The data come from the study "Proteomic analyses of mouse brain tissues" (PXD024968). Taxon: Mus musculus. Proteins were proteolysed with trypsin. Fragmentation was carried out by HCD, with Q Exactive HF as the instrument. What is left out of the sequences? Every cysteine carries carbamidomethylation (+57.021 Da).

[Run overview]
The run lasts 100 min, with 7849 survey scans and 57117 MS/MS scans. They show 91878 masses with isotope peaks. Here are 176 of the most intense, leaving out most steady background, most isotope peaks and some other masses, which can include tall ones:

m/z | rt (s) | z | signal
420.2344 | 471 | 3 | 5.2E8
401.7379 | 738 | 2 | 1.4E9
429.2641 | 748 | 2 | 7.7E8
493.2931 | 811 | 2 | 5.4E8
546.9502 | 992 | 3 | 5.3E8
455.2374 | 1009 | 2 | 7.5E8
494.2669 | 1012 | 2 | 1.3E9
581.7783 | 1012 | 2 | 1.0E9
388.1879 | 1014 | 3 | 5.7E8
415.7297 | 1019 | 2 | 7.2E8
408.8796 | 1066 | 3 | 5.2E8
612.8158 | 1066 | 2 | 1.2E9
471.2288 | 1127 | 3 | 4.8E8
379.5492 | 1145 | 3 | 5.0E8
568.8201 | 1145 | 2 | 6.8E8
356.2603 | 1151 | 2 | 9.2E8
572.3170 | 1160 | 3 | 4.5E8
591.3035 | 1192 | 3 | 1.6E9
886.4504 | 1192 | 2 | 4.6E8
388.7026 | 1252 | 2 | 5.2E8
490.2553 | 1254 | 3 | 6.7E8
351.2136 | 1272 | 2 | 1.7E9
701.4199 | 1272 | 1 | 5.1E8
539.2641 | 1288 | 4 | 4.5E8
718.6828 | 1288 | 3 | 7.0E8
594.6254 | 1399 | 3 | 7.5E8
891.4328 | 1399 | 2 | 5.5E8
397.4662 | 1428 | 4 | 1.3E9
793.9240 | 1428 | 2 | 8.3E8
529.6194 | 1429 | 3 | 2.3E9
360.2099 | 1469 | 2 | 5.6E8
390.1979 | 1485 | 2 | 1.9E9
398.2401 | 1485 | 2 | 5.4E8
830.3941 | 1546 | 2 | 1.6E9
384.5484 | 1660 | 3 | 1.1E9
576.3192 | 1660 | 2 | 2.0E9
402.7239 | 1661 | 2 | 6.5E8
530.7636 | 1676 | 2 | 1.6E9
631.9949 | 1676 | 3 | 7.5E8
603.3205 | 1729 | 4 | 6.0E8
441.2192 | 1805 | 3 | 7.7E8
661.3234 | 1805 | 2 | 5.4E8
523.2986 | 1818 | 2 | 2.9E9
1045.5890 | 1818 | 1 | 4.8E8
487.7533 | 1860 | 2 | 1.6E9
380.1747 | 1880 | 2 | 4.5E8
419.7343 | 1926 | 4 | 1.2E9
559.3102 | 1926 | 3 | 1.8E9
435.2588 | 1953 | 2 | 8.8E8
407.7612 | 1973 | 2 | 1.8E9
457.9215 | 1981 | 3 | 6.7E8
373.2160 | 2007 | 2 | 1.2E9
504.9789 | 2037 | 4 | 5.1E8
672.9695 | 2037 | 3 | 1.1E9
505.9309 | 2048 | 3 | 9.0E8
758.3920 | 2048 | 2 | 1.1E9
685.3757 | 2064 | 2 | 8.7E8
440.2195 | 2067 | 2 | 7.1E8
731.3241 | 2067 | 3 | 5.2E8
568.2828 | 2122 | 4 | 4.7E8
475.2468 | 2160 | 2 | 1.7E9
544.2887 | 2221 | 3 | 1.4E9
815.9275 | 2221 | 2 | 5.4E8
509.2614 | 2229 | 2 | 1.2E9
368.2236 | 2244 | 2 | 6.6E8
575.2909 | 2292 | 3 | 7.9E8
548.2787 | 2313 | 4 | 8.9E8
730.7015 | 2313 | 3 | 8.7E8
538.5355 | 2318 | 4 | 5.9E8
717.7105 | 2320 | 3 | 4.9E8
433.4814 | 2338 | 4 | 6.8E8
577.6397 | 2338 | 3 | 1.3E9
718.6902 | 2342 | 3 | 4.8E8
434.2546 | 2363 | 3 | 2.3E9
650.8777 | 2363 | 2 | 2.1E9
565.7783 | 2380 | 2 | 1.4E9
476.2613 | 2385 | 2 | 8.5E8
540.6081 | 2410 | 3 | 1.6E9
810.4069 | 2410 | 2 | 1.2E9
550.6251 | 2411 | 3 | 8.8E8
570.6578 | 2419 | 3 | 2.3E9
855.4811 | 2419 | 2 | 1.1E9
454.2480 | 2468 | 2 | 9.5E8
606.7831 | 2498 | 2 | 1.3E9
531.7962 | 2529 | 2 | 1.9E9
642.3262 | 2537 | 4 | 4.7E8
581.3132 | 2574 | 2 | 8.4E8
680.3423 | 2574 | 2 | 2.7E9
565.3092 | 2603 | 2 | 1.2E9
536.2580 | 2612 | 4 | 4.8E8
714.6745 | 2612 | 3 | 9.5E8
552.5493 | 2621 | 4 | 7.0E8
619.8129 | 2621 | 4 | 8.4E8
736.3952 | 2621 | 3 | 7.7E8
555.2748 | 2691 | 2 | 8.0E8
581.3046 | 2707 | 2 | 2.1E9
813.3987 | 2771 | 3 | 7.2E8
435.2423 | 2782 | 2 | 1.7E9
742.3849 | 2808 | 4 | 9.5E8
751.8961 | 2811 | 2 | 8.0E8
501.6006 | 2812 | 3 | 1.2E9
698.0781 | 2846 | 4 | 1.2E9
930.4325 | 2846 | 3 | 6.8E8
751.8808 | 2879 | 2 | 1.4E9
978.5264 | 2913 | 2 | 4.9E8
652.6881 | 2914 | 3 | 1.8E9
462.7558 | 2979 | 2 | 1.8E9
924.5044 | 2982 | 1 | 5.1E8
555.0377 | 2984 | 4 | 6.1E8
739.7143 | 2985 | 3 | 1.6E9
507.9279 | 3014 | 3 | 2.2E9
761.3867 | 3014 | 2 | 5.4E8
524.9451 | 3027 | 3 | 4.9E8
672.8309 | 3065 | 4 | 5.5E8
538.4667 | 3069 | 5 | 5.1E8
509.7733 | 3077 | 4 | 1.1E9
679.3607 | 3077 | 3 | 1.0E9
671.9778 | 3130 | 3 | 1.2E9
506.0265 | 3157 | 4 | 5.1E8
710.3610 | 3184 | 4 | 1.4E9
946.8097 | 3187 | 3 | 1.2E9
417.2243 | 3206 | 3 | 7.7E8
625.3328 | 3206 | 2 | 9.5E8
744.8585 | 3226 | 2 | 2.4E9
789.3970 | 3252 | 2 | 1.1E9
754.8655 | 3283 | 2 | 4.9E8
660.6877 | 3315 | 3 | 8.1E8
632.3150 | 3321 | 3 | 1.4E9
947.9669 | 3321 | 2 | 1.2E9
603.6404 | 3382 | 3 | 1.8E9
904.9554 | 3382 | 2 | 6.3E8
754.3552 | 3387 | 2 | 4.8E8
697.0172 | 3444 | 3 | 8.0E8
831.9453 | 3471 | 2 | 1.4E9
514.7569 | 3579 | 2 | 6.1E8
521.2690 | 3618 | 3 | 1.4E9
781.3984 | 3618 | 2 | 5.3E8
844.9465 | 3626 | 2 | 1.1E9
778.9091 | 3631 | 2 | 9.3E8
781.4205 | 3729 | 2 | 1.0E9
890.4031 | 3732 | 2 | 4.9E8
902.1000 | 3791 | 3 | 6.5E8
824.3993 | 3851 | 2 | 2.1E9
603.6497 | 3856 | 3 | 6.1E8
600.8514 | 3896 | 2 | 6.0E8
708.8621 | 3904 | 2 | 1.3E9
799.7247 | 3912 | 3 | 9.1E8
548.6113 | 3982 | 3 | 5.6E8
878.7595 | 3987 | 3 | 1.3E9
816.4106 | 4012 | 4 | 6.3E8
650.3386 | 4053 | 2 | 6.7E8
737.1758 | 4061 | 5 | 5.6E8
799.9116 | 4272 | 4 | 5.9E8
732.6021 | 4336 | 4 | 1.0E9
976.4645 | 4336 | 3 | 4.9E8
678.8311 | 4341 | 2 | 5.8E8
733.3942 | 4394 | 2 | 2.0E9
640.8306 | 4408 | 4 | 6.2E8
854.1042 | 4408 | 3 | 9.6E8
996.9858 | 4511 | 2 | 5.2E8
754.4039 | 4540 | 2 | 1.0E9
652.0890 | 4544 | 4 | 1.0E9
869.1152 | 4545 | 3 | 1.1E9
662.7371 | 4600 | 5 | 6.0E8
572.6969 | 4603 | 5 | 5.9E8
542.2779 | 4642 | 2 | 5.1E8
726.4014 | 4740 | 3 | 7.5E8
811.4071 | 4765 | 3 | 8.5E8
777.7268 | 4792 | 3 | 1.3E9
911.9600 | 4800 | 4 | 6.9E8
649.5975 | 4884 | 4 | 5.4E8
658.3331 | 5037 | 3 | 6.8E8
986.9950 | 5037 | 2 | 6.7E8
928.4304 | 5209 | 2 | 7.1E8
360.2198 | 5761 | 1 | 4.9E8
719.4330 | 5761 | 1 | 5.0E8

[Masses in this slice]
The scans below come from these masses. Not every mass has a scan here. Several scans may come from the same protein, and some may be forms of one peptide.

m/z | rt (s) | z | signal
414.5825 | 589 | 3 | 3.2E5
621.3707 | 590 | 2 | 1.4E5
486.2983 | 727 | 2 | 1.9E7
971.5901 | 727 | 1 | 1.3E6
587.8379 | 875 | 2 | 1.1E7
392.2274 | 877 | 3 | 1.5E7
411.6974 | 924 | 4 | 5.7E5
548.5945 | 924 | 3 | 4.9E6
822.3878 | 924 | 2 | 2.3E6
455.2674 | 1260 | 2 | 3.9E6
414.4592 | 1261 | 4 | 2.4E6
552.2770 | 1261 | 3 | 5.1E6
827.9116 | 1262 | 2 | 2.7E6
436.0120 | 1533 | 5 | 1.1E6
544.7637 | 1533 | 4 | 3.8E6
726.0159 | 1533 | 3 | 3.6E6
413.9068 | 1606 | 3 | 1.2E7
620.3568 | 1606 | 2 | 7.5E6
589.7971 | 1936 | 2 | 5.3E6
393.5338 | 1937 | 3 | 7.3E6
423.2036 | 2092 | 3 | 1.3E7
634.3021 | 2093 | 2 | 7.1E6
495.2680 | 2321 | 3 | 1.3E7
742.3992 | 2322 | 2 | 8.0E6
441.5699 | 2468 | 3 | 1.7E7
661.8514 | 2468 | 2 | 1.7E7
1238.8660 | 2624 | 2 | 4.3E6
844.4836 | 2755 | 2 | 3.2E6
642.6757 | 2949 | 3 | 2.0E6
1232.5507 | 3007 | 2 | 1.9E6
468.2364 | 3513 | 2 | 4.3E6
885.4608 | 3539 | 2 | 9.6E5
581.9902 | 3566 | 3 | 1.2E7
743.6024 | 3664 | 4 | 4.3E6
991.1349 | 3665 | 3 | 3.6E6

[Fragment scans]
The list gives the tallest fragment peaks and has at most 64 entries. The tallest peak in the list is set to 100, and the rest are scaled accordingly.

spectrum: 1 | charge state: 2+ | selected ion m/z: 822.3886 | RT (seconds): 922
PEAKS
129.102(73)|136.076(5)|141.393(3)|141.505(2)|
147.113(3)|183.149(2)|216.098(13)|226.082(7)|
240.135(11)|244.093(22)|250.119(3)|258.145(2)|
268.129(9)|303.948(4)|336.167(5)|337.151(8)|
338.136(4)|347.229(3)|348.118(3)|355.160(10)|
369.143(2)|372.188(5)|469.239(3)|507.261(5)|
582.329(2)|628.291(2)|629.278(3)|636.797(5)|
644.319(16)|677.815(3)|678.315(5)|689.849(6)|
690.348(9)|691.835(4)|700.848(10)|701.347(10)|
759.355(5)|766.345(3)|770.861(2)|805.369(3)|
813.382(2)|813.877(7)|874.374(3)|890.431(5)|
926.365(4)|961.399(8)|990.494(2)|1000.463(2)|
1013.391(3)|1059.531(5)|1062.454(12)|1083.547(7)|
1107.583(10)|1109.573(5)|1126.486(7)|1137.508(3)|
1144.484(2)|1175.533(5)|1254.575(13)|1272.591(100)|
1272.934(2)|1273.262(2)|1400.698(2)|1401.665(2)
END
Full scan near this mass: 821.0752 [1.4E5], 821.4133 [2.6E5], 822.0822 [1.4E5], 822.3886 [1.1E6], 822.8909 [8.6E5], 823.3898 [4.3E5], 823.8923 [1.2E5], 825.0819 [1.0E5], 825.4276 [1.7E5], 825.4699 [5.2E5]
Explained peaks: 147.11: y1 +K | 347.23: y3 +SL | 507.26: y4 +C | 644.32: y5 +H | 759.36: y6 +D | 874.37: y7 +D | 961.40: y8 +S | 1062.45: y9 +T | 1175.53: y10 +L | 1272.59: y11 +P | 636.80: y11^2+ | 1400.70: y12 +K | 700.85: y12^2+ | 244.09: b2 +NE | 372.19: b3 +K | 469.24: b4 +P | 582.33: b5 +L | 1000.46: b9 | 1137.51: b10 +H | 129.10: y1-18 | 1254.58: y11-18 | 628.29: y11-17^2+ | 691.84: y12-18^2+ | 226.08: b2-18 | 355.16: b3-17 | 216.10: a2 | 813.38: p-18^2+ | 813.88: p-17^2+ | 240.14: EK-18 internal | 258.15: EK internal | 629.28: PLTSDD internal | 701.35: y12^2+ isotope
First choice: NEKPLTSDDHCSLK
Match probability: 99%
Source protein: Myomesin-1 (Myom1, Q62234)

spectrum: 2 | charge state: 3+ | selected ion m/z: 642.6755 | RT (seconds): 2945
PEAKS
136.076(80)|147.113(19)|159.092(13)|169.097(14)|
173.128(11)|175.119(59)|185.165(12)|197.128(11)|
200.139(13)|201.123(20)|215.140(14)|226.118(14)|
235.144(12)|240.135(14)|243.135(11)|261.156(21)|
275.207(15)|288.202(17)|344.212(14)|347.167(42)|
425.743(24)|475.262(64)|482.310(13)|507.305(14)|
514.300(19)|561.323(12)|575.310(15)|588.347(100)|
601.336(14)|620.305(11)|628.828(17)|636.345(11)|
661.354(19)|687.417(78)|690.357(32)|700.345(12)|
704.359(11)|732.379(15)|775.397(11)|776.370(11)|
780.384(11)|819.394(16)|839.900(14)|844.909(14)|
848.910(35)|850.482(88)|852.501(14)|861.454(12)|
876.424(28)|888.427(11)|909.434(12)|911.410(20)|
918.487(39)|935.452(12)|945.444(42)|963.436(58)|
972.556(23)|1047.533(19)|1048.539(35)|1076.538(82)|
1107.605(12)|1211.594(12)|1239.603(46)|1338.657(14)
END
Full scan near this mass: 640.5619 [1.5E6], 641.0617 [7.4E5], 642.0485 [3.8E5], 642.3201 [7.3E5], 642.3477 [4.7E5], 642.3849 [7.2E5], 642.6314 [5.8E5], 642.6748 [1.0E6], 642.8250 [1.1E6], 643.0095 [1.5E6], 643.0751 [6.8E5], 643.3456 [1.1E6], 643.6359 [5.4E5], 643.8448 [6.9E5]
Explained peaks: 175.12: y1 +R | 347.17: y3 +GD | 475.26: y4 +K | 588.35: y5 +L | 687.42: y6 +V | 344.21: y6^2+ | 850.48: y7 +Y | 425.74: y7^2+ | 690.36: b6 | 819.39: b7 +E | 876.42: b8 +G | 1076.54: b10 +SL | 1239.60: b11 +Y | 620.31: b11^2+ | 1338.66: b12 +V | 945.44: b9-18 | 1048.54: a10 | 173.13: SL-28 internal | 201.12: SL internal | 136.08: Imm-Y
First choice: RLGFSEEGSLYVLKGDR
Match probability: 99%
Source protein: Calsequestrin-2 (Casq2, O09161)

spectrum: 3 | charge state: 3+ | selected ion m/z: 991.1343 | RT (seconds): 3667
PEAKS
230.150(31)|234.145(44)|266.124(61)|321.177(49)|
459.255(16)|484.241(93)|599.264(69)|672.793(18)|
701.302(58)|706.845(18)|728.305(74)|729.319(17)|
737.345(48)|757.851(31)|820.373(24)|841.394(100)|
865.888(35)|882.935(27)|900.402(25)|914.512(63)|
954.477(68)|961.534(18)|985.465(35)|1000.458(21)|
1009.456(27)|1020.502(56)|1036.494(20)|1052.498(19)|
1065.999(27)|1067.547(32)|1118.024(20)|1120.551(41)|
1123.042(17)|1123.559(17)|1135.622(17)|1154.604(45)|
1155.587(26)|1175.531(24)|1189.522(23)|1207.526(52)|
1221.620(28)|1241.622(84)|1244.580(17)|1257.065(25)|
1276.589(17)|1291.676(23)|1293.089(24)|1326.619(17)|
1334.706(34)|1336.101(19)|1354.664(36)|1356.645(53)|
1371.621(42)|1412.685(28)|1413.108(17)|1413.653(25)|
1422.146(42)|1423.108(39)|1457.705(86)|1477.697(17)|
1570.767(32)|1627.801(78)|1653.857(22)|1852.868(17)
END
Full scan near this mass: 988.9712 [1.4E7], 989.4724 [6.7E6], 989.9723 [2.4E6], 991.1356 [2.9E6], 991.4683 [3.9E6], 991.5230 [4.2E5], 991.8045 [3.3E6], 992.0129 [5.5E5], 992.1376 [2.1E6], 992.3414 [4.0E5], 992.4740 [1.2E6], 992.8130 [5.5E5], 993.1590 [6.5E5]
Explained peaks: 234.15: y2 +SK | 321.18: y3 +S | 484.24: y4 +Y | 599.26: y5 +D | 728.31: y6 +E | 841.39: y7 +L | 954.48: y8 +L | 1067.55: y9 +L | 1154.60: y10 +S | 1241.62: y11 +S | 1356.65: y12 +D | 1457.71: y13 +T | 1570.77: y14 +L | 1627.80: y15 +G | 882.94: y16^2+ +H | 1036.49: y19^2+ +GYS | 1118.02: y20^2+ +Y | 1175.53: y21^2+ +D | 1257.07: y22^2+ +Y | 1336.10: y24^2+ +SA | 1371.62: y25^2+ +A | 1422.15: y26^2+ +T | 230.15: b2 +KT | 459.26: b5 +ASA | 737.35: b7 +YD | 900.40: b8 +Y | 1207.53: b11 +GYS | 672.79: b12^2+ +H | 701.30: b13^2+ +G | 757.85: b14^2+ +L | 865.89: b16^2+ +TD | 1009.46: b19^2+ +SSL | 1066.00: b20^2+ +L | 1244.58: b23^2+ +LED | 1189.52: b11-18 | 1000.46: b19-18^2+ | 985.47: p-17^3+
First choice: KTASAYDYGYSHGLTDSSLLLEDYSSK
Match probability: 99%
Source protein: Myomesin-1 (Myom1, Q62234)

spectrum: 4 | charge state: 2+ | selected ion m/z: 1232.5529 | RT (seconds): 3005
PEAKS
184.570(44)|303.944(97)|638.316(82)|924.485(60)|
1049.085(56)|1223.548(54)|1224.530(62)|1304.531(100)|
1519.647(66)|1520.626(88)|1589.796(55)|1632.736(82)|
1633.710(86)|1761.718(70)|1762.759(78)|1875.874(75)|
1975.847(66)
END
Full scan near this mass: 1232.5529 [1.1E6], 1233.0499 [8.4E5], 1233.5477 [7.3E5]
Explained peaks: 638.32: y5 | 1304.53: y10 | 1519.65: y12 +SK | 1632.74: y13 +I | 1223.55: p-18^2+
First choice: YGMHTLEISKCDFEDTAQYR
Match probability: 60%
Source protein: Myomesin-1 (Myom1, Q62234), if the peptide is right

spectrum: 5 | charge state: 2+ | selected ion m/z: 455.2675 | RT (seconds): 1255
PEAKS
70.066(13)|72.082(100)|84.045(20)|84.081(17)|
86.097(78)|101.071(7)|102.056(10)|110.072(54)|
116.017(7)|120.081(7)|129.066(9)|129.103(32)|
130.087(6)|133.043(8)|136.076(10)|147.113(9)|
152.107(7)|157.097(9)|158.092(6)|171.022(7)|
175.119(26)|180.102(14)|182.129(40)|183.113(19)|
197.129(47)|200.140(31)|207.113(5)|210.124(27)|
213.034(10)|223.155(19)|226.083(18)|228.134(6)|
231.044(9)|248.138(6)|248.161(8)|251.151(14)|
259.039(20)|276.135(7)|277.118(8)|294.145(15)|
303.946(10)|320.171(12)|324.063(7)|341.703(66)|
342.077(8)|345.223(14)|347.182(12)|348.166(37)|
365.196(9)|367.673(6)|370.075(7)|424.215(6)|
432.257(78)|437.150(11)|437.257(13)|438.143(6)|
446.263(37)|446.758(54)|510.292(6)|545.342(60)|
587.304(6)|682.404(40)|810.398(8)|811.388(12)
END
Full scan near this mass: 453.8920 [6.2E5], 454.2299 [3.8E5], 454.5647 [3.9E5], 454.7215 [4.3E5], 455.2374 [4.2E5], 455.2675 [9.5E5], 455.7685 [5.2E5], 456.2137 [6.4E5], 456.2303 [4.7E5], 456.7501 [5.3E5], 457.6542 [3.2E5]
Explained peaks: 175.12: y1 +R | 345.22: y3 +GI | 432.26: y4 +S | 545.34: y5 +I | 682.40: y6 +H | 341.70: y6^2+ | 228.13: b2 +QV | 365.20: b3 +H | 158.09: y1-17 | 210.12: b2-18 | 347.18: b3-18 | 348.17: b3-17 | 101.07: a1 | 200.14: a2 | 446.26: p-18^2+ | 446.76: p-17^2+ | 223.16: HI-28 internal | 251.15: HI internal | 72.08: Imm-V | 84.05: Imm-Q-17 | 86.10: Imm-L/I | 110.07: Imm-H
First choice: QVHISGIR
Match probability: 99%
Source protein: Myomesin-1 (Myom1, Q62234)

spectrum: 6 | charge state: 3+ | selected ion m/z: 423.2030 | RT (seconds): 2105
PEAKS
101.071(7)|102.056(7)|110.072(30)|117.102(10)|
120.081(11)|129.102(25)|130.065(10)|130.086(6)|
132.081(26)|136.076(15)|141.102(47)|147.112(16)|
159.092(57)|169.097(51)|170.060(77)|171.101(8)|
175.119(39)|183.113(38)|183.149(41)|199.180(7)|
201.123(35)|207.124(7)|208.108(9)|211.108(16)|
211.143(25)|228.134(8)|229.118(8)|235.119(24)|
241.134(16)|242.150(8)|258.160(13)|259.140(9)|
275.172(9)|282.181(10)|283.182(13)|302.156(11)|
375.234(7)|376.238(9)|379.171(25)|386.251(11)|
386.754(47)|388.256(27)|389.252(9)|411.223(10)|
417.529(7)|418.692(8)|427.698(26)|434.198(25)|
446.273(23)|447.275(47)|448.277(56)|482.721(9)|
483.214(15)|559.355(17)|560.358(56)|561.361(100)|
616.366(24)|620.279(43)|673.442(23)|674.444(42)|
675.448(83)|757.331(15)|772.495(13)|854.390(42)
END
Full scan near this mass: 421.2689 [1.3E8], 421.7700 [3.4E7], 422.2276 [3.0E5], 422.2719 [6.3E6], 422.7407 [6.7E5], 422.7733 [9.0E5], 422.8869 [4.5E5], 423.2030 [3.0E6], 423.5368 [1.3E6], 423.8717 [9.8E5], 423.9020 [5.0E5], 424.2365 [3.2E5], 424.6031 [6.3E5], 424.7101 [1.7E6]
Explained peaks: 175.12: y1 +R | 434.20: y4 +SGD | 620.28: y5 +W | 757.33: y6 +H | 379.17: y6^2+ | 854.39: y7 +P | 427.70: y7^2+ | 418.69: y7-18^2+ | 482.72: y8-18^2+ | 483.21: y8-17^2+ | 258.16: a2 | 417.53: p-17^3+ | 101.07: Imm-Q | 110.07: Imm-H | 159.09: Imm-W
First choice: WVQPHWSGDR
Match probability: 99%
Source protein: Myomesin-1 (Myom1, Q62234)

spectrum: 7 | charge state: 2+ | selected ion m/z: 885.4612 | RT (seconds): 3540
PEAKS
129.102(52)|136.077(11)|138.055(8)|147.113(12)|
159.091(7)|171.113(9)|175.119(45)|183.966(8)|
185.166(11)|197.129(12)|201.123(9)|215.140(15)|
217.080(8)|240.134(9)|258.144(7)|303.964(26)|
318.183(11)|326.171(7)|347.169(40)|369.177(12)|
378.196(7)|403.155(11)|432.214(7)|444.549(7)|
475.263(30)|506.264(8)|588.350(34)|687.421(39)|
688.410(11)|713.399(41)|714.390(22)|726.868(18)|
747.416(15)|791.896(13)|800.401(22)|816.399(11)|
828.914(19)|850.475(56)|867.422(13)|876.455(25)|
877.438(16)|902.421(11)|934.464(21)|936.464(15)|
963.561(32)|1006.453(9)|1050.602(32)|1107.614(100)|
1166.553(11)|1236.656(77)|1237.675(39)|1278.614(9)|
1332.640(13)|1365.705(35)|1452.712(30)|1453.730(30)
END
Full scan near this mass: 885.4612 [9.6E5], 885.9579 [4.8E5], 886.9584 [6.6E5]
Relative to scan 2, the neutral mass is about 156.10 Da lighter. The peaks in common include that scan's y1, y3, y4, y5, y6 and y7.
Explained peaks: 175.12: y1 +R | 347.17: y3 +GD | 475.26: y4 +K | 588.35: y5 +L | 687.42: y6 +V | 850.48: y7 +Y | 963.56: y8 +L | 1050.60: y9 +S | 1107.61: y10 +G | 1236.66: y11 +E | 1365.71: y12 +E | 1452.71: y13 +S | 726.87: y13^2+ | 800.40: y14^2+ +F | 828.91: y15^2+ +G | 171.11: b2 +LG | 318.18: b3 +F | 791.90: y14-17^2+ | 902.42: b9-18 | 876.46: p-18^2+ | 201.12: SL internal | 217.08: SE internal | 240.13: GSL-18 internal | 258.14: GSL internal | 136.08: Imm-Y
First choice: LGFSEEGSLYVLKGDR
Match probability: 99%
Source protein: Calsequestrin-2 (Casq2, O09161)

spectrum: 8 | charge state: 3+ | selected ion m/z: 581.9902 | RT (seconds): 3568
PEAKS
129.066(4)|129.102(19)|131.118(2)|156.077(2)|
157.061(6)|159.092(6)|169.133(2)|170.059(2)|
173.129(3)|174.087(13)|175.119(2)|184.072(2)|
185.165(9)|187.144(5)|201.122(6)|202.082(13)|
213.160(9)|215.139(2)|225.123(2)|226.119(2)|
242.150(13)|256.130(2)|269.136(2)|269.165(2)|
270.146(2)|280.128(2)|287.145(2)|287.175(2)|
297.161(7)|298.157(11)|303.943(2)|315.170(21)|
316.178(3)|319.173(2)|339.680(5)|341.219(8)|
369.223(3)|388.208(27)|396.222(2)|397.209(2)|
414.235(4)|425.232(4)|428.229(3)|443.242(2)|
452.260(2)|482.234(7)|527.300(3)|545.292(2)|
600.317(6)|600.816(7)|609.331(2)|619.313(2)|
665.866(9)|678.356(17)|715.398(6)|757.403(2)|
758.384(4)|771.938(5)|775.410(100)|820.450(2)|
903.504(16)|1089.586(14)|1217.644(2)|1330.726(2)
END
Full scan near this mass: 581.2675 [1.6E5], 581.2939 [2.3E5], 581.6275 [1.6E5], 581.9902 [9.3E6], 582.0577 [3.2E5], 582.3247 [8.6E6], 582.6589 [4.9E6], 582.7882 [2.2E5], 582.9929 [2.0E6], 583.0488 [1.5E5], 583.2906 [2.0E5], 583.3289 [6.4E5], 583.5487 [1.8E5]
Explained peaks: 175.12: y1 +R | 319.17: y3 +SG | 482.23: y4 +Y | 678.36: y6 +PV | 339.68: y6^2+ | 775.41: y7 +P | 388.21: y7^2+ | 903.50: y8 +K | 452.26: y8^2+ | 1089.59: y9 +W | 545.29: y9^2+ | 1217.64: y10 +Q | 609.33: y10^2+ | 1330.73: y11 +L | 665.87: y11^2+ | 715.40: y12^2+ +V | 771.94: y13^2+ +L | 202.08: b2 +NS | 315.17: b3 +L | 414.24: b4 +V | 757.40: y7-18 | 758.38: y7-17 | 600.32: y10-18^2+ | 600.82: y10-17^2+ | 184.07: b2-18 | 396.22: b4-18 | 397.21: b4-17 | 174.09: a2 | 287.18: a3 | 173.13: SL-28 internal | 185.17: LV-28 internal | 201.12: SL internal | 213.16: LV internal | 242.15: LQ internal | 341.22: VLQ internal | 428.23: LQW internal | 443.24: QWK internal | 527.30: VLQW internal | 159.09: Imm-W
First choice: NSLVLQWKPPVYSGR
Match probability: 99%
Source protein: Myomesin-1 (Myom1, Q62234)

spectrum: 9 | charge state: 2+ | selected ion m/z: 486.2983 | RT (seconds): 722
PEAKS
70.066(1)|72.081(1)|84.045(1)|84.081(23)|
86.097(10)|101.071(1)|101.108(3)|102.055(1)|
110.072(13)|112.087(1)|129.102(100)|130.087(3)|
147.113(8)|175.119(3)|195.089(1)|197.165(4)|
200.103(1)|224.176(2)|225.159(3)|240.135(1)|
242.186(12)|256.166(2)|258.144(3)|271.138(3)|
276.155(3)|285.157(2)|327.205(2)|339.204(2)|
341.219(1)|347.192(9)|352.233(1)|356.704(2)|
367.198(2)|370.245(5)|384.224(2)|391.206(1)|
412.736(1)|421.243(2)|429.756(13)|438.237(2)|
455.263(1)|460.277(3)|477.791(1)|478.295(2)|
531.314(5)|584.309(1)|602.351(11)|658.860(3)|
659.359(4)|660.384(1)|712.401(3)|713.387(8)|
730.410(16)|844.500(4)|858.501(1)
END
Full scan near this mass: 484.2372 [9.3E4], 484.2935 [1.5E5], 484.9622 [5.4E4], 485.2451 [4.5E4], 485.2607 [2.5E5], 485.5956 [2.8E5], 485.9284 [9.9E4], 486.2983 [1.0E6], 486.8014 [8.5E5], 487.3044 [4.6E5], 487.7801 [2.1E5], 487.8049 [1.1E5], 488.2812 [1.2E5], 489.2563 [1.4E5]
Explained peaks: 147.11: y1 +K | 276.16: y2 +E | 347.19: y3 +A | 460.28: y4 +I | 531.31: y5 +A | 602.35: y6 +A | 730.41: y7 +Q | 858.50: y8 +K | 429.76: y8^2+ | 242.19: b2 +LK | 370.25: b3 +Q | 129.10: y1-18 | 130.09: y1-17 | 258.14: y2-18 | 712.40: y7-18 | 713.39: y7-17 | 356.70: y7-18^2+ | 421.24: y8-17^2+ | 224.18: b2-18 | 225.16: b2-17 | 352.23: b3-18 | 256.17: AAI internal | 271.14: QAA internal | 327.21: AAIA internal | 384.22: QAAI internal | 84.05: Imm-E-18 | 84.08: Imm-K-17 | 86.10: Imm-L/I | 101.07: Imm-Q | 101.11: Imm-K | 102.06: Imm-E
First choice: LKQAAIAEK
Match probability: 99%
Source protein: Myomesin-1 (Myom1, Q62234)

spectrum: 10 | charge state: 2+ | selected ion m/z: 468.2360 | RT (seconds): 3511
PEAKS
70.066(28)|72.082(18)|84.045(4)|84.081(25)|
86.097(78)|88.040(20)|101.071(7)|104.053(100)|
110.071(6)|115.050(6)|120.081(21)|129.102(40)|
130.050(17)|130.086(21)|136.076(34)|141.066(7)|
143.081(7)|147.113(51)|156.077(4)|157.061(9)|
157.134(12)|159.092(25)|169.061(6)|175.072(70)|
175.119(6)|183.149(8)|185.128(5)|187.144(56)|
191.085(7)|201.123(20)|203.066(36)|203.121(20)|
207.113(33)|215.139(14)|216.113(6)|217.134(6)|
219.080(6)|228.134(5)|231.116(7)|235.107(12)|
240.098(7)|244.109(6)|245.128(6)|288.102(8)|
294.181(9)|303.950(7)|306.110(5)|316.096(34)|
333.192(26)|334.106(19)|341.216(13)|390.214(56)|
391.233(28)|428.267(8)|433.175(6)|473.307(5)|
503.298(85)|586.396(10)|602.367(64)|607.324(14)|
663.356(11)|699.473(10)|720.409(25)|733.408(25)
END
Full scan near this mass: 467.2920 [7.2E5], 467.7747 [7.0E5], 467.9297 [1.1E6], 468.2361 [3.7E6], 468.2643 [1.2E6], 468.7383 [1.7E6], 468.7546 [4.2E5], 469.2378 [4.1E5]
Explained peaks: 147.11: y1 +K | 333.19: y2 +W | 390.21: y3 +G | 503.30: y4 +L | 602.37: y5 +V | 733.41: y6 +M | 203.07: b2 +DS | 334.11: b3 +M | 433.18: b4 +V | 129.10: y1-18 | 130.09: y1-17 | 316.10: b3-18 | 88.04: a1 | 175.07: a2 | 306.11: a3 | 191.09: SM-28 internal | 203.12: MV-28 internal | 216.11: GW-28 internal | 219.08: SM internal | 231.12: MV internal | 244.11: GW internal | 72.08: Imm-V | 84.08: Imm-K-17 | 86.10: Imm-L/I | 104.05: Imm-M | 159.09: Imm-W
First choice: DSMVLGWK
Match probability: 99%
Source protein: Myomesin-1 (Myom1, Q62234)

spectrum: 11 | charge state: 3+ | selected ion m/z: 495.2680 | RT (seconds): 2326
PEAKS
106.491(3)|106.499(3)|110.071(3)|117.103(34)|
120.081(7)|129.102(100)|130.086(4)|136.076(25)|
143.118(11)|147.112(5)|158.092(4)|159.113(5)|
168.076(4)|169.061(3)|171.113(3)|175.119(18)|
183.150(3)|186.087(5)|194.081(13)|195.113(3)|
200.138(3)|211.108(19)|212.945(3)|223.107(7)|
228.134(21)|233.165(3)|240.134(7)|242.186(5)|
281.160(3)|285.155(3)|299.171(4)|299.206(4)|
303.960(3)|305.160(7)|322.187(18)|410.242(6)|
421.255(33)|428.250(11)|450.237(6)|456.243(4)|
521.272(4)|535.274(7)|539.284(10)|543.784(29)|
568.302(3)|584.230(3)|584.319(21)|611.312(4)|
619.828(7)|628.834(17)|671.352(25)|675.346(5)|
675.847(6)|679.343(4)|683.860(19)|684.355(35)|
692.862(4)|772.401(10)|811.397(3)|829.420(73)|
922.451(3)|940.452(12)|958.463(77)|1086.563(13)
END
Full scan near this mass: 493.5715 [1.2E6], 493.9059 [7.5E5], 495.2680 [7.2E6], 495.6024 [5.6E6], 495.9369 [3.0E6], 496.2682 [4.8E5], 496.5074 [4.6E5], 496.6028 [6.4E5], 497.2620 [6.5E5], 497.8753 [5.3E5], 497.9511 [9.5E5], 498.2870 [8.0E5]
Explained peaks: 175.12: y1 +R | 322.19: y2 +F | 421.26: y3 +V | 584.32: y4 +Y | 671.35: y5 +S | 772.40: y6 +T | 829.42: y7 +G | 958.46: y8 +E | 1086.56: y9 +K | 543.78: y9^2+ | 628.83: y11^2+ +GL | 692.86: y12^2+ +Q | 228.13: b2 +VQ | 285.16: b3 +G | 158.09: y1-17 | 305.16: y2-17 | 940.45: y8-18 | 535.27: y9-17^2+ | 619.83: y11-18^2+ | 683.86: y12-18^2+ | 684.36: y12-17^2+ | 211.11: b2-17 | 200.14: a2 | 143.12: GL-28 internal | 171.11: GL internal | 186.09: QG internal | 242.19: LK internal | 299.17: QGL internal | 299.21: GLK internal | 428.25: GLKE internal | 120.08: Imm-F | 136.08: Imm-Y
First choice: VQGLKEGTSYVFR
Match probability: 99%
Source protein: Myomesin-1 (Myom1, Q62234)

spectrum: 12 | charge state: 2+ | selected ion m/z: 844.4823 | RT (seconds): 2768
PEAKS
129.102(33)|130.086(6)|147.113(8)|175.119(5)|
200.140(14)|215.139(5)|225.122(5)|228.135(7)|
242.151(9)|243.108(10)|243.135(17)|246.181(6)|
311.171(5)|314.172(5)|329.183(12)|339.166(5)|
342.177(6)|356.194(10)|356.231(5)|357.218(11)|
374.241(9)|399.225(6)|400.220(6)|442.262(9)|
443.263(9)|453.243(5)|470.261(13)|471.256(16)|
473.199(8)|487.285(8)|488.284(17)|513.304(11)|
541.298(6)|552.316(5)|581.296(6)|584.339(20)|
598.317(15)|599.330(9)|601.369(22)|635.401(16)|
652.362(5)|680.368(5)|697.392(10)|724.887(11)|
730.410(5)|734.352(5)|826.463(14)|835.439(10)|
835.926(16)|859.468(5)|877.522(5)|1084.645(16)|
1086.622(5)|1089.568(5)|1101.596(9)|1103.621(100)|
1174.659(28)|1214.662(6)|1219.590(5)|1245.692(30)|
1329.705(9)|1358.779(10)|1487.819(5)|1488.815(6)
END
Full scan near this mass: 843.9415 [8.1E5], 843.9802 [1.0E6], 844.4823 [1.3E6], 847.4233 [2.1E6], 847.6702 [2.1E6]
Explained peaks: 175.12: y1 +R | 635.40: y5 | 877.52: y7 +LE | 1103.62: y9 +PE | 552.32: y9^2+ | 1174.66: y10 +A | 1245.69: y11 +A | 1358.78: y12 +I | 1487.82: y13 +E | 200.14: b2 +AK | 329.18: b3 +E | 442.26: b4 +I | 513.30: b5 +A | 584.34: b6 +A | 311.17: b3-18 | 314.17: EIA internal | 1488.82: y13 isotope
First choice: AKEIAAPELEPLHLR isolated at M+1
Match probability: 90%
Source protein: Titin (Ttn, A2ASS6)
Likely also present: NDKDIELSEHFLVK (2+, m/z 843.94): 147.11: y1 | 246.18: y2 | 473.20: b4 | 859.47: y7 | 1101.60: y9 | 1329.71: y11

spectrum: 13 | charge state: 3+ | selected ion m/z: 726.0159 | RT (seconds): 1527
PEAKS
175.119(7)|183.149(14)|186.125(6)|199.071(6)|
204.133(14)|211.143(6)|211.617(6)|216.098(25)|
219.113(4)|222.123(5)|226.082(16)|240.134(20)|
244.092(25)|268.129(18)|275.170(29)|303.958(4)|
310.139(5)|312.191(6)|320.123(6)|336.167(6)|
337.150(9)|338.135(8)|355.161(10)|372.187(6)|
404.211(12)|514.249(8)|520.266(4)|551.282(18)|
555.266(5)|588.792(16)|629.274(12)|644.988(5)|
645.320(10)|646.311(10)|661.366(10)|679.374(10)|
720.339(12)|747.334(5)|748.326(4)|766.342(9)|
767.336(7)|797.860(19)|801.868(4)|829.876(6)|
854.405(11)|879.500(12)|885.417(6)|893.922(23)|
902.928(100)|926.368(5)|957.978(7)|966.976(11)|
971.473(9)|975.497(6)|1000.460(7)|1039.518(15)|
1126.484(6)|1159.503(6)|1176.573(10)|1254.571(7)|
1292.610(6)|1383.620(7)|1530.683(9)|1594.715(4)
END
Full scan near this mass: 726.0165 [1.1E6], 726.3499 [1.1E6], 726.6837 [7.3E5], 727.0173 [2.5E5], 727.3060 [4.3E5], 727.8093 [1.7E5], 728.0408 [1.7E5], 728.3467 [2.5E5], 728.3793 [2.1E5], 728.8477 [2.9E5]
Relative to scan 1, this peptide measures about 532.26 Da heavier. The peaks in common include scan 1's b2, b3 and b9. Moved by the same mass: that scan's y1 to 679.37 (y6 here), y3 to 879.50 (y8 here), y4 to 1039.52 (y9 here), y5 to 1176.57 (y10 here), y9 to 1594.72 (y14 here).
Explained peaks: 204.13: y2 +GK | 275.17: y3 +A | 404.21: y4 +E | 551.28: y5 +F | 679.37: y6 +K | 879.50: y8 +SL | 1039.52: y9 +C | 520.27: y9^2+ | 1176.57: y10 +H | 588.79: y10^2+ | 646.31: y11^2+ +D | 747.33: y13^2+ +SD | 1594.72: y14 +T | 797.86: y14^2+ | 854.41: y15^2+ +L | 902.93: y16^2+ +P | 966.98: y17^2+ +K | 644.99: y17^3+ | 244.09: b2 +NE | 372.19: b3 +K | 885.42: b8 | 1000.46: b9 +D | 186.13: y2-18 | 661.37: y6-18 | 893.92: y16-18^2+ | 957.98: y17-18^2+ | 226.08: b2-18 | 355.16: b3-17 | 216.10: a2 | 720.34: p-17^3+ | 183.15: PL-28 internal | 211.14: PL internal | 312.19: PLT internal | 514.25: PLTSD internal | 629.27: PLTSDD internal | 645.32: y17^3+ isotope
First choice: NEKPLTSDDHCSLKFEAGK
Match probability: 99%
Source protein: Myomesin-1 (Myom1, Q62234)

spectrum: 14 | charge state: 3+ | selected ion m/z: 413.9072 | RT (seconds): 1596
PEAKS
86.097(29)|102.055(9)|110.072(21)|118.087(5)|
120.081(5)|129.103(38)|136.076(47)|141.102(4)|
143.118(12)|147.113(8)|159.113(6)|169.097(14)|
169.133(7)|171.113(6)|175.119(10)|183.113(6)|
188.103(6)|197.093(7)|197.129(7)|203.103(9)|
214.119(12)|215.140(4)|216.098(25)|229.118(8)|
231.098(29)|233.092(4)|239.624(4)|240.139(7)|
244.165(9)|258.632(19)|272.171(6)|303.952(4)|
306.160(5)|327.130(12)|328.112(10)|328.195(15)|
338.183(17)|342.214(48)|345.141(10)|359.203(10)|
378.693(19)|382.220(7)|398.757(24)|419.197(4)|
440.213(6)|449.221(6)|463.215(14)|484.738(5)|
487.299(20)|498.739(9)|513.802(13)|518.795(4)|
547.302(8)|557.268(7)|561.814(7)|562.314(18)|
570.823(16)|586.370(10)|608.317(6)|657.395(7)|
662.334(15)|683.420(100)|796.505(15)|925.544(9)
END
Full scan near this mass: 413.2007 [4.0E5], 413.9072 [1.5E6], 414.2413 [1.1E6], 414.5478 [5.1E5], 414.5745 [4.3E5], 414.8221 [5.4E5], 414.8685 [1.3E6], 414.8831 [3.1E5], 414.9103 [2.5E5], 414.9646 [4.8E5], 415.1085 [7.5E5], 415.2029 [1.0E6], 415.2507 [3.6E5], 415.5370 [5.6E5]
Explained peaks: 175.12: y1 +R | 272.17: y2 +P | 359.20: y3 +S | 487.30: y4 +K | 586.37: y5 +V | 683.42: y6 +P | 342.21: y6^2+ | 796.51: y7 +L | 398.76: y7^2+ | 925.54: y8 +E | 513.80: y9^2+ +T | 570.82: y10^2+ +N | 214.12: b2 +VN | 561.81: y10-18^2+ | 562.31: y10-17^2+ | 197.09: b2-17 | 169.13: PV-28 internal | 188.10: NT-28 internal | 197.13: PV internal | 203.10: TE-28 internal | 216.10: NT internal | 231.10: TE internal | 327.13: NTE-18 internal | 345.14: NTE internal | 86.10: Imm-L/I | 102.06: Imm-E
First choice: VNTELPVKSPR
Match probability: 99%
Source protein: Myomesin-1 (Myom1, Q62234)

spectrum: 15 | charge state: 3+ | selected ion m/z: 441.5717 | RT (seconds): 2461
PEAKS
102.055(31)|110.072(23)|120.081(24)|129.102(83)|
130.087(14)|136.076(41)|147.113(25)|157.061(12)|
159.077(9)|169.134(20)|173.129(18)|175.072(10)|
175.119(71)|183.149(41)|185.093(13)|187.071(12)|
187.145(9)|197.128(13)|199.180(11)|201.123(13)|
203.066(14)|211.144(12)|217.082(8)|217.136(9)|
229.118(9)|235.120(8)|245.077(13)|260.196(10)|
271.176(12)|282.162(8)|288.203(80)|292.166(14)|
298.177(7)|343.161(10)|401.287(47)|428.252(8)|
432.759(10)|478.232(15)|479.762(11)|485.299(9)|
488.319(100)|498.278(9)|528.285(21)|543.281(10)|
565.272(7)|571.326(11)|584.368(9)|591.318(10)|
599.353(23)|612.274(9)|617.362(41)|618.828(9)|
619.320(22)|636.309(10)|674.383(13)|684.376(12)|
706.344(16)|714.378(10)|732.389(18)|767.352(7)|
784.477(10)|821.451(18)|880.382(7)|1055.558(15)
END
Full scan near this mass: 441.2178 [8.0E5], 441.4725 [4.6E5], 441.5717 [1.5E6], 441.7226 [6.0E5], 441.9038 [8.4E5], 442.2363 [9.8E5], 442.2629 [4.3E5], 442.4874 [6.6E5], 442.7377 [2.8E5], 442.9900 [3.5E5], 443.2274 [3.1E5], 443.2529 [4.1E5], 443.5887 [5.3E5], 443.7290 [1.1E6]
Explained peaks: 175.12: y1 +R | 288.20: y2 +L | 401.29: y3 +L | 488.32: y4 +S | 617.36: y5 +E | 732.39: y6 +D | 292.17: b2 +YK | 478.23: b4 +GE | 591.32: b5 +L | 706.34: b6 +D | 271.18: y2-17 | 599.35: y5-18 | 714.38: y6-18 | 159.08: GE-28 internal | 173.13: SL-28 internal | 187.07: GE internal | 201.12: SL internal | 217.08: ES internal | 229.12: LD internal | 245.08: DE internal | 428.25: KGEL internal | 102.06: Imm-E | 136.08: Imm-Y
First choice: YKGELDESLLR
Match probability: 98%
Source protein: Myomesin-1 (Myom1, Q62234)

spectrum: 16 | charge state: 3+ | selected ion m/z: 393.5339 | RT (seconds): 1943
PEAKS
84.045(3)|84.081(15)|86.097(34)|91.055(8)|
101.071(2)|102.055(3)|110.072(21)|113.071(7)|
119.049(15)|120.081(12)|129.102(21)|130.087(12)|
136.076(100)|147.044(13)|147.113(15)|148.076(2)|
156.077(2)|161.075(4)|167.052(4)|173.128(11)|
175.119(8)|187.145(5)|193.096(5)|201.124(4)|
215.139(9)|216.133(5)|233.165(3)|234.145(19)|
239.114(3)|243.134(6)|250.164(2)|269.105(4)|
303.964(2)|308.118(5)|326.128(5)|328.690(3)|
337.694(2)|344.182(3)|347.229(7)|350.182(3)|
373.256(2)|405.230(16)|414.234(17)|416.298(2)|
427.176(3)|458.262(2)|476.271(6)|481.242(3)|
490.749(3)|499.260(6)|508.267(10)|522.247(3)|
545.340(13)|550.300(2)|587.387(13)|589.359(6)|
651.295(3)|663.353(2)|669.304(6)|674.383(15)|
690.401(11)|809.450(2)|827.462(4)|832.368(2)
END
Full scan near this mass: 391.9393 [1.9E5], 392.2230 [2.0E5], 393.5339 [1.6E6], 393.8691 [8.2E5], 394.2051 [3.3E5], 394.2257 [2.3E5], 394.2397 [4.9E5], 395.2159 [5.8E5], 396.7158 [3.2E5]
Explained peaks: 147.11: y1 +K | 234.15: y2 +S | 347.23: y3 +I | 476.27: y4 +E | 589.36: y5 +L | 690.40: y6 +T | 827.46: y7 +H | 414.23: y7^2+ | 508.27: y9^2+ +GM | 832.37: b7 | 129.10: y1-18 | 130.09: y1-17 | 216.13: y2-18 | 458.26: y4-18 | 809.45: y7-18 | 405.23: y7-18^2+ | 499.26: y9-18^2+ | 193.10: a2 | 173.13: IS-28 internal | 187.15: TL-28 internal | 201.12: IS internal | 215.14: TL internal | 239.11: HT internal | 243.13: LE internal | 269.11: MH internal | 326.13: GMH internal | 344.18: TLE internal | 427.18: GMHT internal | 481.24: HTLE internal | 84.05: Imm-E-18 | 84.08: Imm-K-17 | 86.10: Imm-L/I | 102.06: Imm-E | 110.07: Imm-H | 136.08: Imm-Y
First choice: YGMHTLEISK
Match probability: 99%
Source protein: Myomesin-1 (Myom1, Q62234)

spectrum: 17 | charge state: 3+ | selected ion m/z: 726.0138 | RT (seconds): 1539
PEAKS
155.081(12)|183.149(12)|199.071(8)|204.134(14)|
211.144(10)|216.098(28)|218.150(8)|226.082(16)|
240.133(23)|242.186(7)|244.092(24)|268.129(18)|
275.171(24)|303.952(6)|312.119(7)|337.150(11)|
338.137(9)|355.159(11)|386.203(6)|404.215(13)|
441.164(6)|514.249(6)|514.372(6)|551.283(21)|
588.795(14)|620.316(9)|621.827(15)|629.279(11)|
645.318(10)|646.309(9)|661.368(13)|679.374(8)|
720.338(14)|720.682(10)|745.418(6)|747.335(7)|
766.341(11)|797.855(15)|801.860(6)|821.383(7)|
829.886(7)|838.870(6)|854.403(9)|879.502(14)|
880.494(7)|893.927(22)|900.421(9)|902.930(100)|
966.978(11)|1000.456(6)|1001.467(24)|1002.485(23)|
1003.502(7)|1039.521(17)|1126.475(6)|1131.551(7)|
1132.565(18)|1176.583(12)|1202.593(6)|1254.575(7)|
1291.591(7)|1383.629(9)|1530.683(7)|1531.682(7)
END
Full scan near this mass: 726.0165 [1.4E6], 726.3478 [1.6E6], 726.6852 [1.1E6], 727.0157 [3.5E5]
Same precursor as scan 13 and at about the same time. Recurring here: scan 13's y10, y10^2+, y11^2+, y13^2+, y14^2+, y15^2+, y16^2+ and y17^2+.
Explained peaks: 204.13: y2 +GK | 275.17: y3 +A | 404.22: y4 +E | 551.28: y5 +F | 679.37: y6 +K | 879.50: y8 +SL | 1039.52: y9 +C | 1176.58: y10 +H | 588.80: y10^2+ | 646.31: y11^2+ +D | 747.34: y13^2+ +SD | 797.86: y14^2+ +T | 854.40: y15^2+ +L | 902.93: y16^2+ +P | 966.98: y17^2+ +K | 244.09: b2 +NE | 1000.46: b9 | 386.20: y4-18 | 661.37: y6-18 | 893.93: y16-18^2+ | 226.08: b2-18 | 355.16: b3-17 | 216.10: a2 | 720.34: p-17^3+ | 183.15: PL-28 internal | 211.14: PL internal | 242.19: LK internal | 514.25: PLTSD internal | 629.28: PLTSDD internal
First choice: NEKPLTSDDHCSLKFEAGK
Match probability: 99%
Source protein: Myomesin-1 (Myom1, Q62234)

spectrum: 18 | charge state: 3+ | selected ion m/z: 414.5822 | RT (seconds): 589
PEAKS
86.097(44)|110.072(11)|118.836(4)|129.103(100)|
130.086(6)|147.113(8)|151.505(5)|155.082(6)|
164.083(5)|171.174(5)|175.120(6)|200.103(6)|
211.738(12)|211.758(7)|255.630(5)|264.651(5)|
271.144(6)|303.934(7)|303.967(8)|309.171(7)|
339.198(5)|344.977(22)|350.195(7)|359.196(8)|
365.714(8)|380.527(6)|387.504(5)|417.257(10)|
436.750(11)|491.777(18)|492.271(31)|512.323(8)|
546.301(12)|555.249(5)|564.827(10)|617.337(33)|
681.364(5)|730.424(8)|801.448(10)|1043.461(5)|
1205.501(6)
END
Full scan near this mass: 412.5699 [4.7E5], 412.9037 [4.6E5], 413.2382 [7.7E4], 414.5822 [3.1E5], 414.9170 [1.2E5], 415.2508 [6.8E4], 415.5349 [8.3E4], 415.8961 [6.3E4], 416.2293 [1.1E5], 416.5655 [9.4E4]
Against scan 9, the neutral mass is about 270.14 Da heavier. Moved by the same mass: that scan's b2 to 512.32 (b5 here), y1 to 417.26 (y3 here), y2 to 546.30 (y4 here), y3 to 617.34 (y5 here), y4 to 730.42 (y6 here).
Explained peaks: 175.12: y1 +R | 417.26: y3 +KN | 546.30: y4 +E | 617.34: y5 +A | 309.17: y5^2+ | 730.42: y6 +I | 365.71: y6^2+ | 801.45: y7 +A | 436.75: y8^2+ +A | 564.83: y10^2+ +KQ | 512.32: b5 | 264.65: y4-18^2+ | 491.78: y9-18^2+ | 492.27: y9-17^2+ | 200.10: QA internal | 86.10: Imm-L/I
First choice: LKQAAIAEKNR
Match probability: 99%
Source protein: Myomesin-1 (Myom1, Q62234)

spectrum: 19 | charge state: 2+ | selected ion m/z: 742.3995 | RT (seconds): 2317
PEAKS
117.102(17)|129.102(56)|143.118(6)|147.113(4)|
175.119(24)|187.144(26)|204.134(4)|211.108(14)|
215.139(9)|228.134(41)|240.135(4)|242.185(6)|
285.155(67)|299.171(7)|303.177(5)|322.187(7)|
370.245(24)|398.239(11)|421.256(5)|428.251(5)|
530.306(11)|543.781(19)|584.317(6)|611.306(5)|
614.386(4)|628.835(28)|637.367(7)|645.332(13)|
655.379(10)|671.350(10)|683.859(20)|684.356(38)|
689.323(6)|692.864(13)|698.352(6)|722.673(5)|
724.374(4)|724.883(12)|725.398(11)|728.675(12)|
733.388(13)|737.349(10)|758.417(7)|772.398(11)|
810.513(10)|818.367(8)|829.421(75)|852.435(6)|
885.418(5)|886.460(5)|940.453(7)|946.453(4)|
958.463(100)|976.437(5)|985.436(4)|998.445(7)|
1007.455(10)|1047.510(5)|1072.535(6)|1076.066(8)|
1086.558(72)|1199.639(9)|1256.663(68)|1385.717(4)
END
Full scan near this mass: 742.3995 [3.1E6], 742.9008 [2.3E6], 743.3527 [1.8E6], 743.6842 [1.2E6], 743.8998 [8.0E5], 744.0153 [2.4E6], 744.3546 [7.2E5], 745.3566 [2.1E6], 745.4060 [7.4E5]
Same neutral mass as scan 11, in a different charge state and at about the same time. Recurring here: that scan's y5, y6, y7, y8, y9, y9^2+, y11^2+ and y12^2+.
Explained peaks: 175.12: y1 +R | 322.19: y2 +F | 421.26: y3 +V | 584.32: y4 +Y | 671.35: y5 +S | 772.40: y6 +T | 829.42: y7 +G | 958.46: y8 +E | 1086.56: y9 +K | 543.78: y9^2+ | 1199.64: y10 +L | 1256.66: y11 +G | 628.84: y11^2+ | 692.86: y12^2+ +Q | 228.13: b2 +VQ | 285.16: b3 +G | 398.24: b4 +L | 655.38: b6 +KE | 940.45: y8-18 | 683.86: y12-18^2+ | 684.36: y12-17^2+ | 211.11: b2-17 | 637.37: b6-18 | 370.25: a4 | 733.39: p-18^2+ | 242.19: LK internal | 299.17: QGL internal | 428.25: GLKE internal
First choice: VQGLKEGTSYVFR
Match probability: 99%
Source protein: Myomesin-1 (Myom1, Q62234)

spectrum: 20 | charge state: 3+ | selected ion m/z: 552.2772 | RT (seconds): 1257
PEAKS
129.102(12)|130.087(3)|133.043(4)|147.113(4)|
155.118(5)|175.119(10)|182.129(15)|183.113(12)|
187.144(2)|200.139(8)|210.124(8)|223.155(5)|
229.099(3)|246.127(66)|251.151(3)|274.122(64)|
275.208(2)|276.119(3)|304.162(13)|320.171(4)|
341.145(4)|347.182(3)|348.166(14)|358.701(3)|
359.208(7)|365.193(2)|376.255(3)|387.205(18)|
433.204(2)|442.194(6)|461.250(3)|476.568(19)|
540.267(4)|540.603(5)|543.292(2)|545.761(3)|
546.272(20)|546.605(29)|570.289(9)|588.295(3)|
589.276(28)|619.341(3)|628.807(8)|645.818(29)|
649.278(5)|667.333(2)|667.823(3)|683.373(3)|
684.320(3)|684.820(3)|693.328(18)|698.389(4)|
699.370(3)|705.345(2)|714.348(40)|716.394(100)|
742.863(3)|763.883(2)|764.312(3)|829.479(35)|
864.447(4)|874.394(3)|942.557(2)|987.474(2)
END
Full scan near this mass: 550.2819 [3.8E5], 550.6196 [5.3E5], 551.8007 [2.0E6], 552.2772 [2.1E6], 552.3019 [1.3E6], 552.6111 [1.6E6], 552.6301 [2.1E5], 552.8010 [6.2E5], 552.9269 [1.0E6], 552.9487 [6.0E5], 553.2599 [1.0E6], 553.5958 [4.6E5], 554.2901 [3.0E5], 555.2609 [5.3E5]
Against scan 5, the neutral mass is about 745.29 Da heavier. Recurring here: that scan's b3 and y1. Shifted by that mass, divided by the ion's charge: scan 5's y6^2+ to 714.35 (y12^2+ here).
Explained peaks: 175.12: y1 +R | 304.16: y2 +E | 433.20: y3 +E | 649.28: y5 +SE | 764.31: y6 +D | 545.76: y9^2+ +GIR | 589.28: y10^2+ +S | 645.82: y11^2+ +I | 714.35: y12^2+ +H | 476.57: y12^3+ | 763.88: y13^2+ +V | 365.19: b3 +QVH | 705.35: y12-18^2+ | 210.12: b2-18 | 347.18: b3-18 | 348.17: b3-17 | 461.25: b4-17 | 359.21: b7-18^2+ | 667.33: b12-18^2+ | 667.82: b12-17^2+ | 200.14: a2 | 546.27: p-18^3+ | 546.61: p-17^3+
First choice: QVHISGIRDSEEER
Match probability: 99%
Source protein: Myomesin-1 (Myom1, Q62234)

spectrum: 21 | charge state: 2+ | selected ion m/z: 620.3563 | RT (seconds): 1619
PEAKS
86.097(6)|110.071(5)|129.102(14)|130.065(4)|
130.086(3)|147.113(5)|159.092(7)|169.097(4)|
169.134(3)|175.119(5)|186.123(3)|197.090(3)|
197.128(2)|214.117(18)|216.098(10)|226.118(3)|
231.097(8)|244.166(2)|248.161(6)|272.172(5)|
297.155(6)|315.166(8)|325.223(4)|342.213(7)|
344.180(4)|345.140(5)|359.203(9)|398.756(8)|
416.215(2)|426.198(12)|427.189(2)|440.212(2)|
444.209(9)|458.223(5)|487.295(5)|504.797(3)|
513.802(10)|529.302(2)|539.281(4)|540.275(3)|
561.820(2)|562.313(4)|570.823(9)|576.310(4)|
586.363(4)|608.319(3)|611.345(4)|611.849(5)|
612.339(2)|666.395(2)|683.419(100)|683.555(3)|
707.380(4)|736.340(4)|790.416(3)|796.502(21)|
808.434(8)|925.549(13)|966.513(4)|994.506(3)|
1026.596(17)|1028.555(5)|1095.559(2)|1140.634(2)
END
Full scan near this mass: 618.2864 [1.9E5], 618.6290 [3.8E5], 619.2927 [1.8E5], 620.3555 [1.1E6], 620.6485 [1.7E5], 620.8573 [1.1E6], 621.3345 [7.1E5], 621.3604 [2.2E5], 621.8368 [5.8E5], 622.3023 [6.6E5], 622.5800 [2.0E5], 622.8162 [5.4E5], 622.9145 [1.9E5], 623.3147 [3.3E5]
Same neutral mass as scan 14, in a different charge state and at about the same time. Shared peaks include that scan's y5, y6, y6^2+, y7, y7^2+, y8, y9^2+ and y10^2+.
Explained peaks: 175.12: y1 +R | 272.17: y2 +P | 359.20: y3 +S | 487.30: y4 +K | 586.36: y5 +V | 683.42: y6 +P | 342.21: y6^2+ | 796.50: y7 +L | 398.76: y7^2+ | 925.55: y8 +E | 1026.60: y9 +T | 513.80: y9^2+ | 1140.63: y10 +N | 570.82: y10^2+ | 214.12: b2 +VN | 315.17: b3 +T | 444.21: b4 +E | 666.40: y6-17 | 504.80: y9-18^2+ | 561.82: y10-18^2+ | 562.31: y10-17^2+ | 197.09: b2-17 | 297.16: b3-18 | 426.20: b4-18 | 539.28: b5-18 | 186.12: a2 | 416.22: a4 | 611.35: p-18^2+ | 611.85: p-17^2+ | 169.13: PV-28 internal | 197.13: PV internal | 216.10: NT internal | 231.10: TE internal | 325.22: PVK internal | 344.18: TEL internal | 345.14: NTE internal | 458.22: NTEL internal | 86.10: Imm-L/I
First choice: VNTELPVKSPR
Match probability: 99%
Source protein: Myomesin-1 (Myom1, Q62234)

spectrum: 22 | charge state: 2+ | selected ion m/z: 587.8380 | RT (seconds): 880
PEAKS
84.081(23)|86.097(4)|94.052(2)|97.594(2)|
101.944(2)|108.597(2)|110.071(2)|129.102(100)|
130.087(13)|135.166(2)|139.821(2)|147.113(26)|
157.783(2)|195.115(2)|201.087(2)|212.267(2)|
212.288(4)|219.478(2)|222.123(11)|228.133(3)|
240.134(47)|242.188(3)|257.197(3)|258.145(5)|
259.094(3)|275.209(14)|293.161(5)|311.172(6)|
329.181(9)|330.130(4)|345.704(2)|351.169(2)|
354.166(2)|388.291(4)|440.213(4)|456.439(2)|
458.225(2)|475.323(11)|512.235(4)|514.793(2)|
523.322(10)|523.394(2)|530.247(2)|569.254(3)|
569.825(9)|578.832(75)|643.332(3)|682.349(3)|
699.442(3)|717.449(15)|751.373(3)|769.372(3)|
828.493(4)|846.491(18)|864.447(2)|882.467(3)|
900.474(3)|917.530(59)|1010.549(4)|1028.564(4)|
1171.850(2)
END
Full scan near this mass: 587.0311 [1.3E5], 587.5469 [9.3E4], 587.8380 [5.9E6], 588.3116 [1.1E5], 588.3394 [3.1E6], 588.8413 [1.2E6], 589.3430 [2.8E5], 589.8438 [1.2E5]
Explained peaks: 147.11: y1 +K | 275.21: y2 +K | 388.29: y3 +L | 475.32: y4 +S | 717.45: y6 +EL | 846.49: y7 +E | 917.53: y8 +A | 523.32: y9^2+ +K | 258.15: b2 +EK | 329.18: b3 +A | 458.23: b4 +E | 900.47: b8 | 1028.56: b9 +K | 514.79: b9^2+ | 129.10: y1-18 | 130.09: y1-17 | 257.20: y2-18 | 699.44: y6-18 | 828.49: y7-18 | 240.13: b2-18 | 311.17: b3-18 | 440.21: b4-18 | 569.25: b5-18 | 682.35: b6-18 | 769.37: b7-18 | 882.47: b8-18 | 1010.55: b9-18 | 578.83: p-18^2+ | 201.09: AE internal | 242.19: LK internal | 259.09: EE internal | 330.13: AEE internal | 84.08: Imm-K-17 | 86.10: Imm-L/I
First choice: EKAEELSLKK
Match probability: 99%
Source protein: Myomesin-1 (Myom1, Q62234)

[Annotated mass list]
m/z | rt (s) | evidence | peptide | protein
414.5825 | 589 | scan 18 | LKQAAIAEKNR | Myom1
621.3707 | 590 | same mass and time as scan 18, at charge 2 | LKQAAIAEKNR | Myom1
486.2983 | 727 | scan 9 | LKQAAIAEK | Myom1
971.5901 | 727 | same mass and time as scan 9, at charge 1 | LKQAAIAEK | Myom1
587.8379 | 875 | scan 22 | EKAEELSLKK | Myom1
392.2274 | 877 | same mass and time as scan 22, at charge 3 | EKAEELSLKK | Myom1
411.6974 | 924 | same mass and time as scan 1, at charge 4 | NEKPLTSDDHCSLK | Myom1
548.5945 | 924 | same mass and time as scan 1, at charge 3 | NEKPLTSDDHCSLK | Myom1
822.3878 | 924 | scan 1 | NEKPLTSDDHCSLK | Myom1
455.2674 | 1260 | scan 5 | QVHISGIR | Myom1
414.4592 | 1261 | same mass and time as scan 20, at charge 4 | QVHISGIRDSEEER | Myom1
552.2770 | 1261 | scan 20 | QVHISGIRDSEEER | Myom1
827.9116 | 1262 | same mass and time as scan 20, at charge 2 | QVHISGIRDSEEER | Myom1
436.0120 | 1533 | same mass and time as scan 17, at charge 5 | NEKPLTSDDHCSLKFEAGK | Myom1
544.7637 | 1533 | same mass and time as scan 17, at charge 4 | NEKPLTSDDHCSLKFEAGK | Myom1
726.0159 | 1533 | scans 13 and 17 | NEKPLTSDDHCSLKFEAGK | Myom1
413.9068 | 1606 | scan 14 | VNTELPVKSPR | Myom1
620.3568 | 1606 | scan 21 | VNTELPVKSPR | Myom1
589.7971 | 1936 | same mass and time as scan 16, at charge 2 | YGMHTLEISK | Myom1
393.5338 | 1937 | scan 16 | YGMHTLEISK | Myom1
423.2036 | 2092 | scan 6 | WVQPHWSGDR | Myom1
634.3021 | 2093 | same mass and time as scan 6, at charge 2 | WVQPHWSGDR | Myom1
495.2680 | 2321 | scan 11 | VQGLKEGTSYVFR | Myom1
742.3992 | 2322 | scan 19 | VQGLKEGTSYVFR | Myom1
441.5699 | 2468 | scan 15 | YKGELDESLLR | Myom1
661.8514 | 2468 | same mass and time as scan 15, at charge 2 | YKGELDESLLR | Myom1
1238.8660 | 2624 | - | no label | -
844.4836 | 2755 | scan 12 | AKEIAAPELEPLHLR isolated at M+1 | Ttn
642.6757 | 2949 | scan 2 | RLGFSEEGSLYVLKGDR | Casq2
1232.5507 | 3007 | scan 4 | YGMHTLEISKCDFEDTAQYR (uncertain) | Myom1, if the peptide is right
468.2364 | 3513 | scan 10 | DSMVLGWK | Myom1
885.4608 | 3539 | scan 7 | LGFSEEGSLYVLKGDR | Casq2
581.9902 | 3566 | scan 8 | NSLVLQWKPPVYSGR | Myom1
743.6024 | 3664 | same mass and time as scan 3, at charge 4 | KTASAYDYGYSHGLTDSSLLLEDYSSK | Myom1
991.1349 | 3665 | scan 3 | KTASAYDYGYSHGLTDSSLLLEDYSSK | Myom1

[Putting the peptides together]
- Scans 1, 3, 5, 6, 8, 9, 10, 11, 13, 14, 15, 16, 17, 18, 19, 20, 21 and 22: 15 peptides of Myomesin-1 (Myom1, Q62234). These scans cover residues 96-122, 156-169, 228-237, 313-322, 353-363, 435-444, 666-676, 930-937, 1035-1049, 1084-1096, 1543-1553 and 1591-1609 of its 1667 residues. Scan 4 may belong here too.
- Scans 2 and 7: 2 peptides of Calsequestrin-2 (Casq2, O09161). These scans cover residues 105-121 of its 415 residues.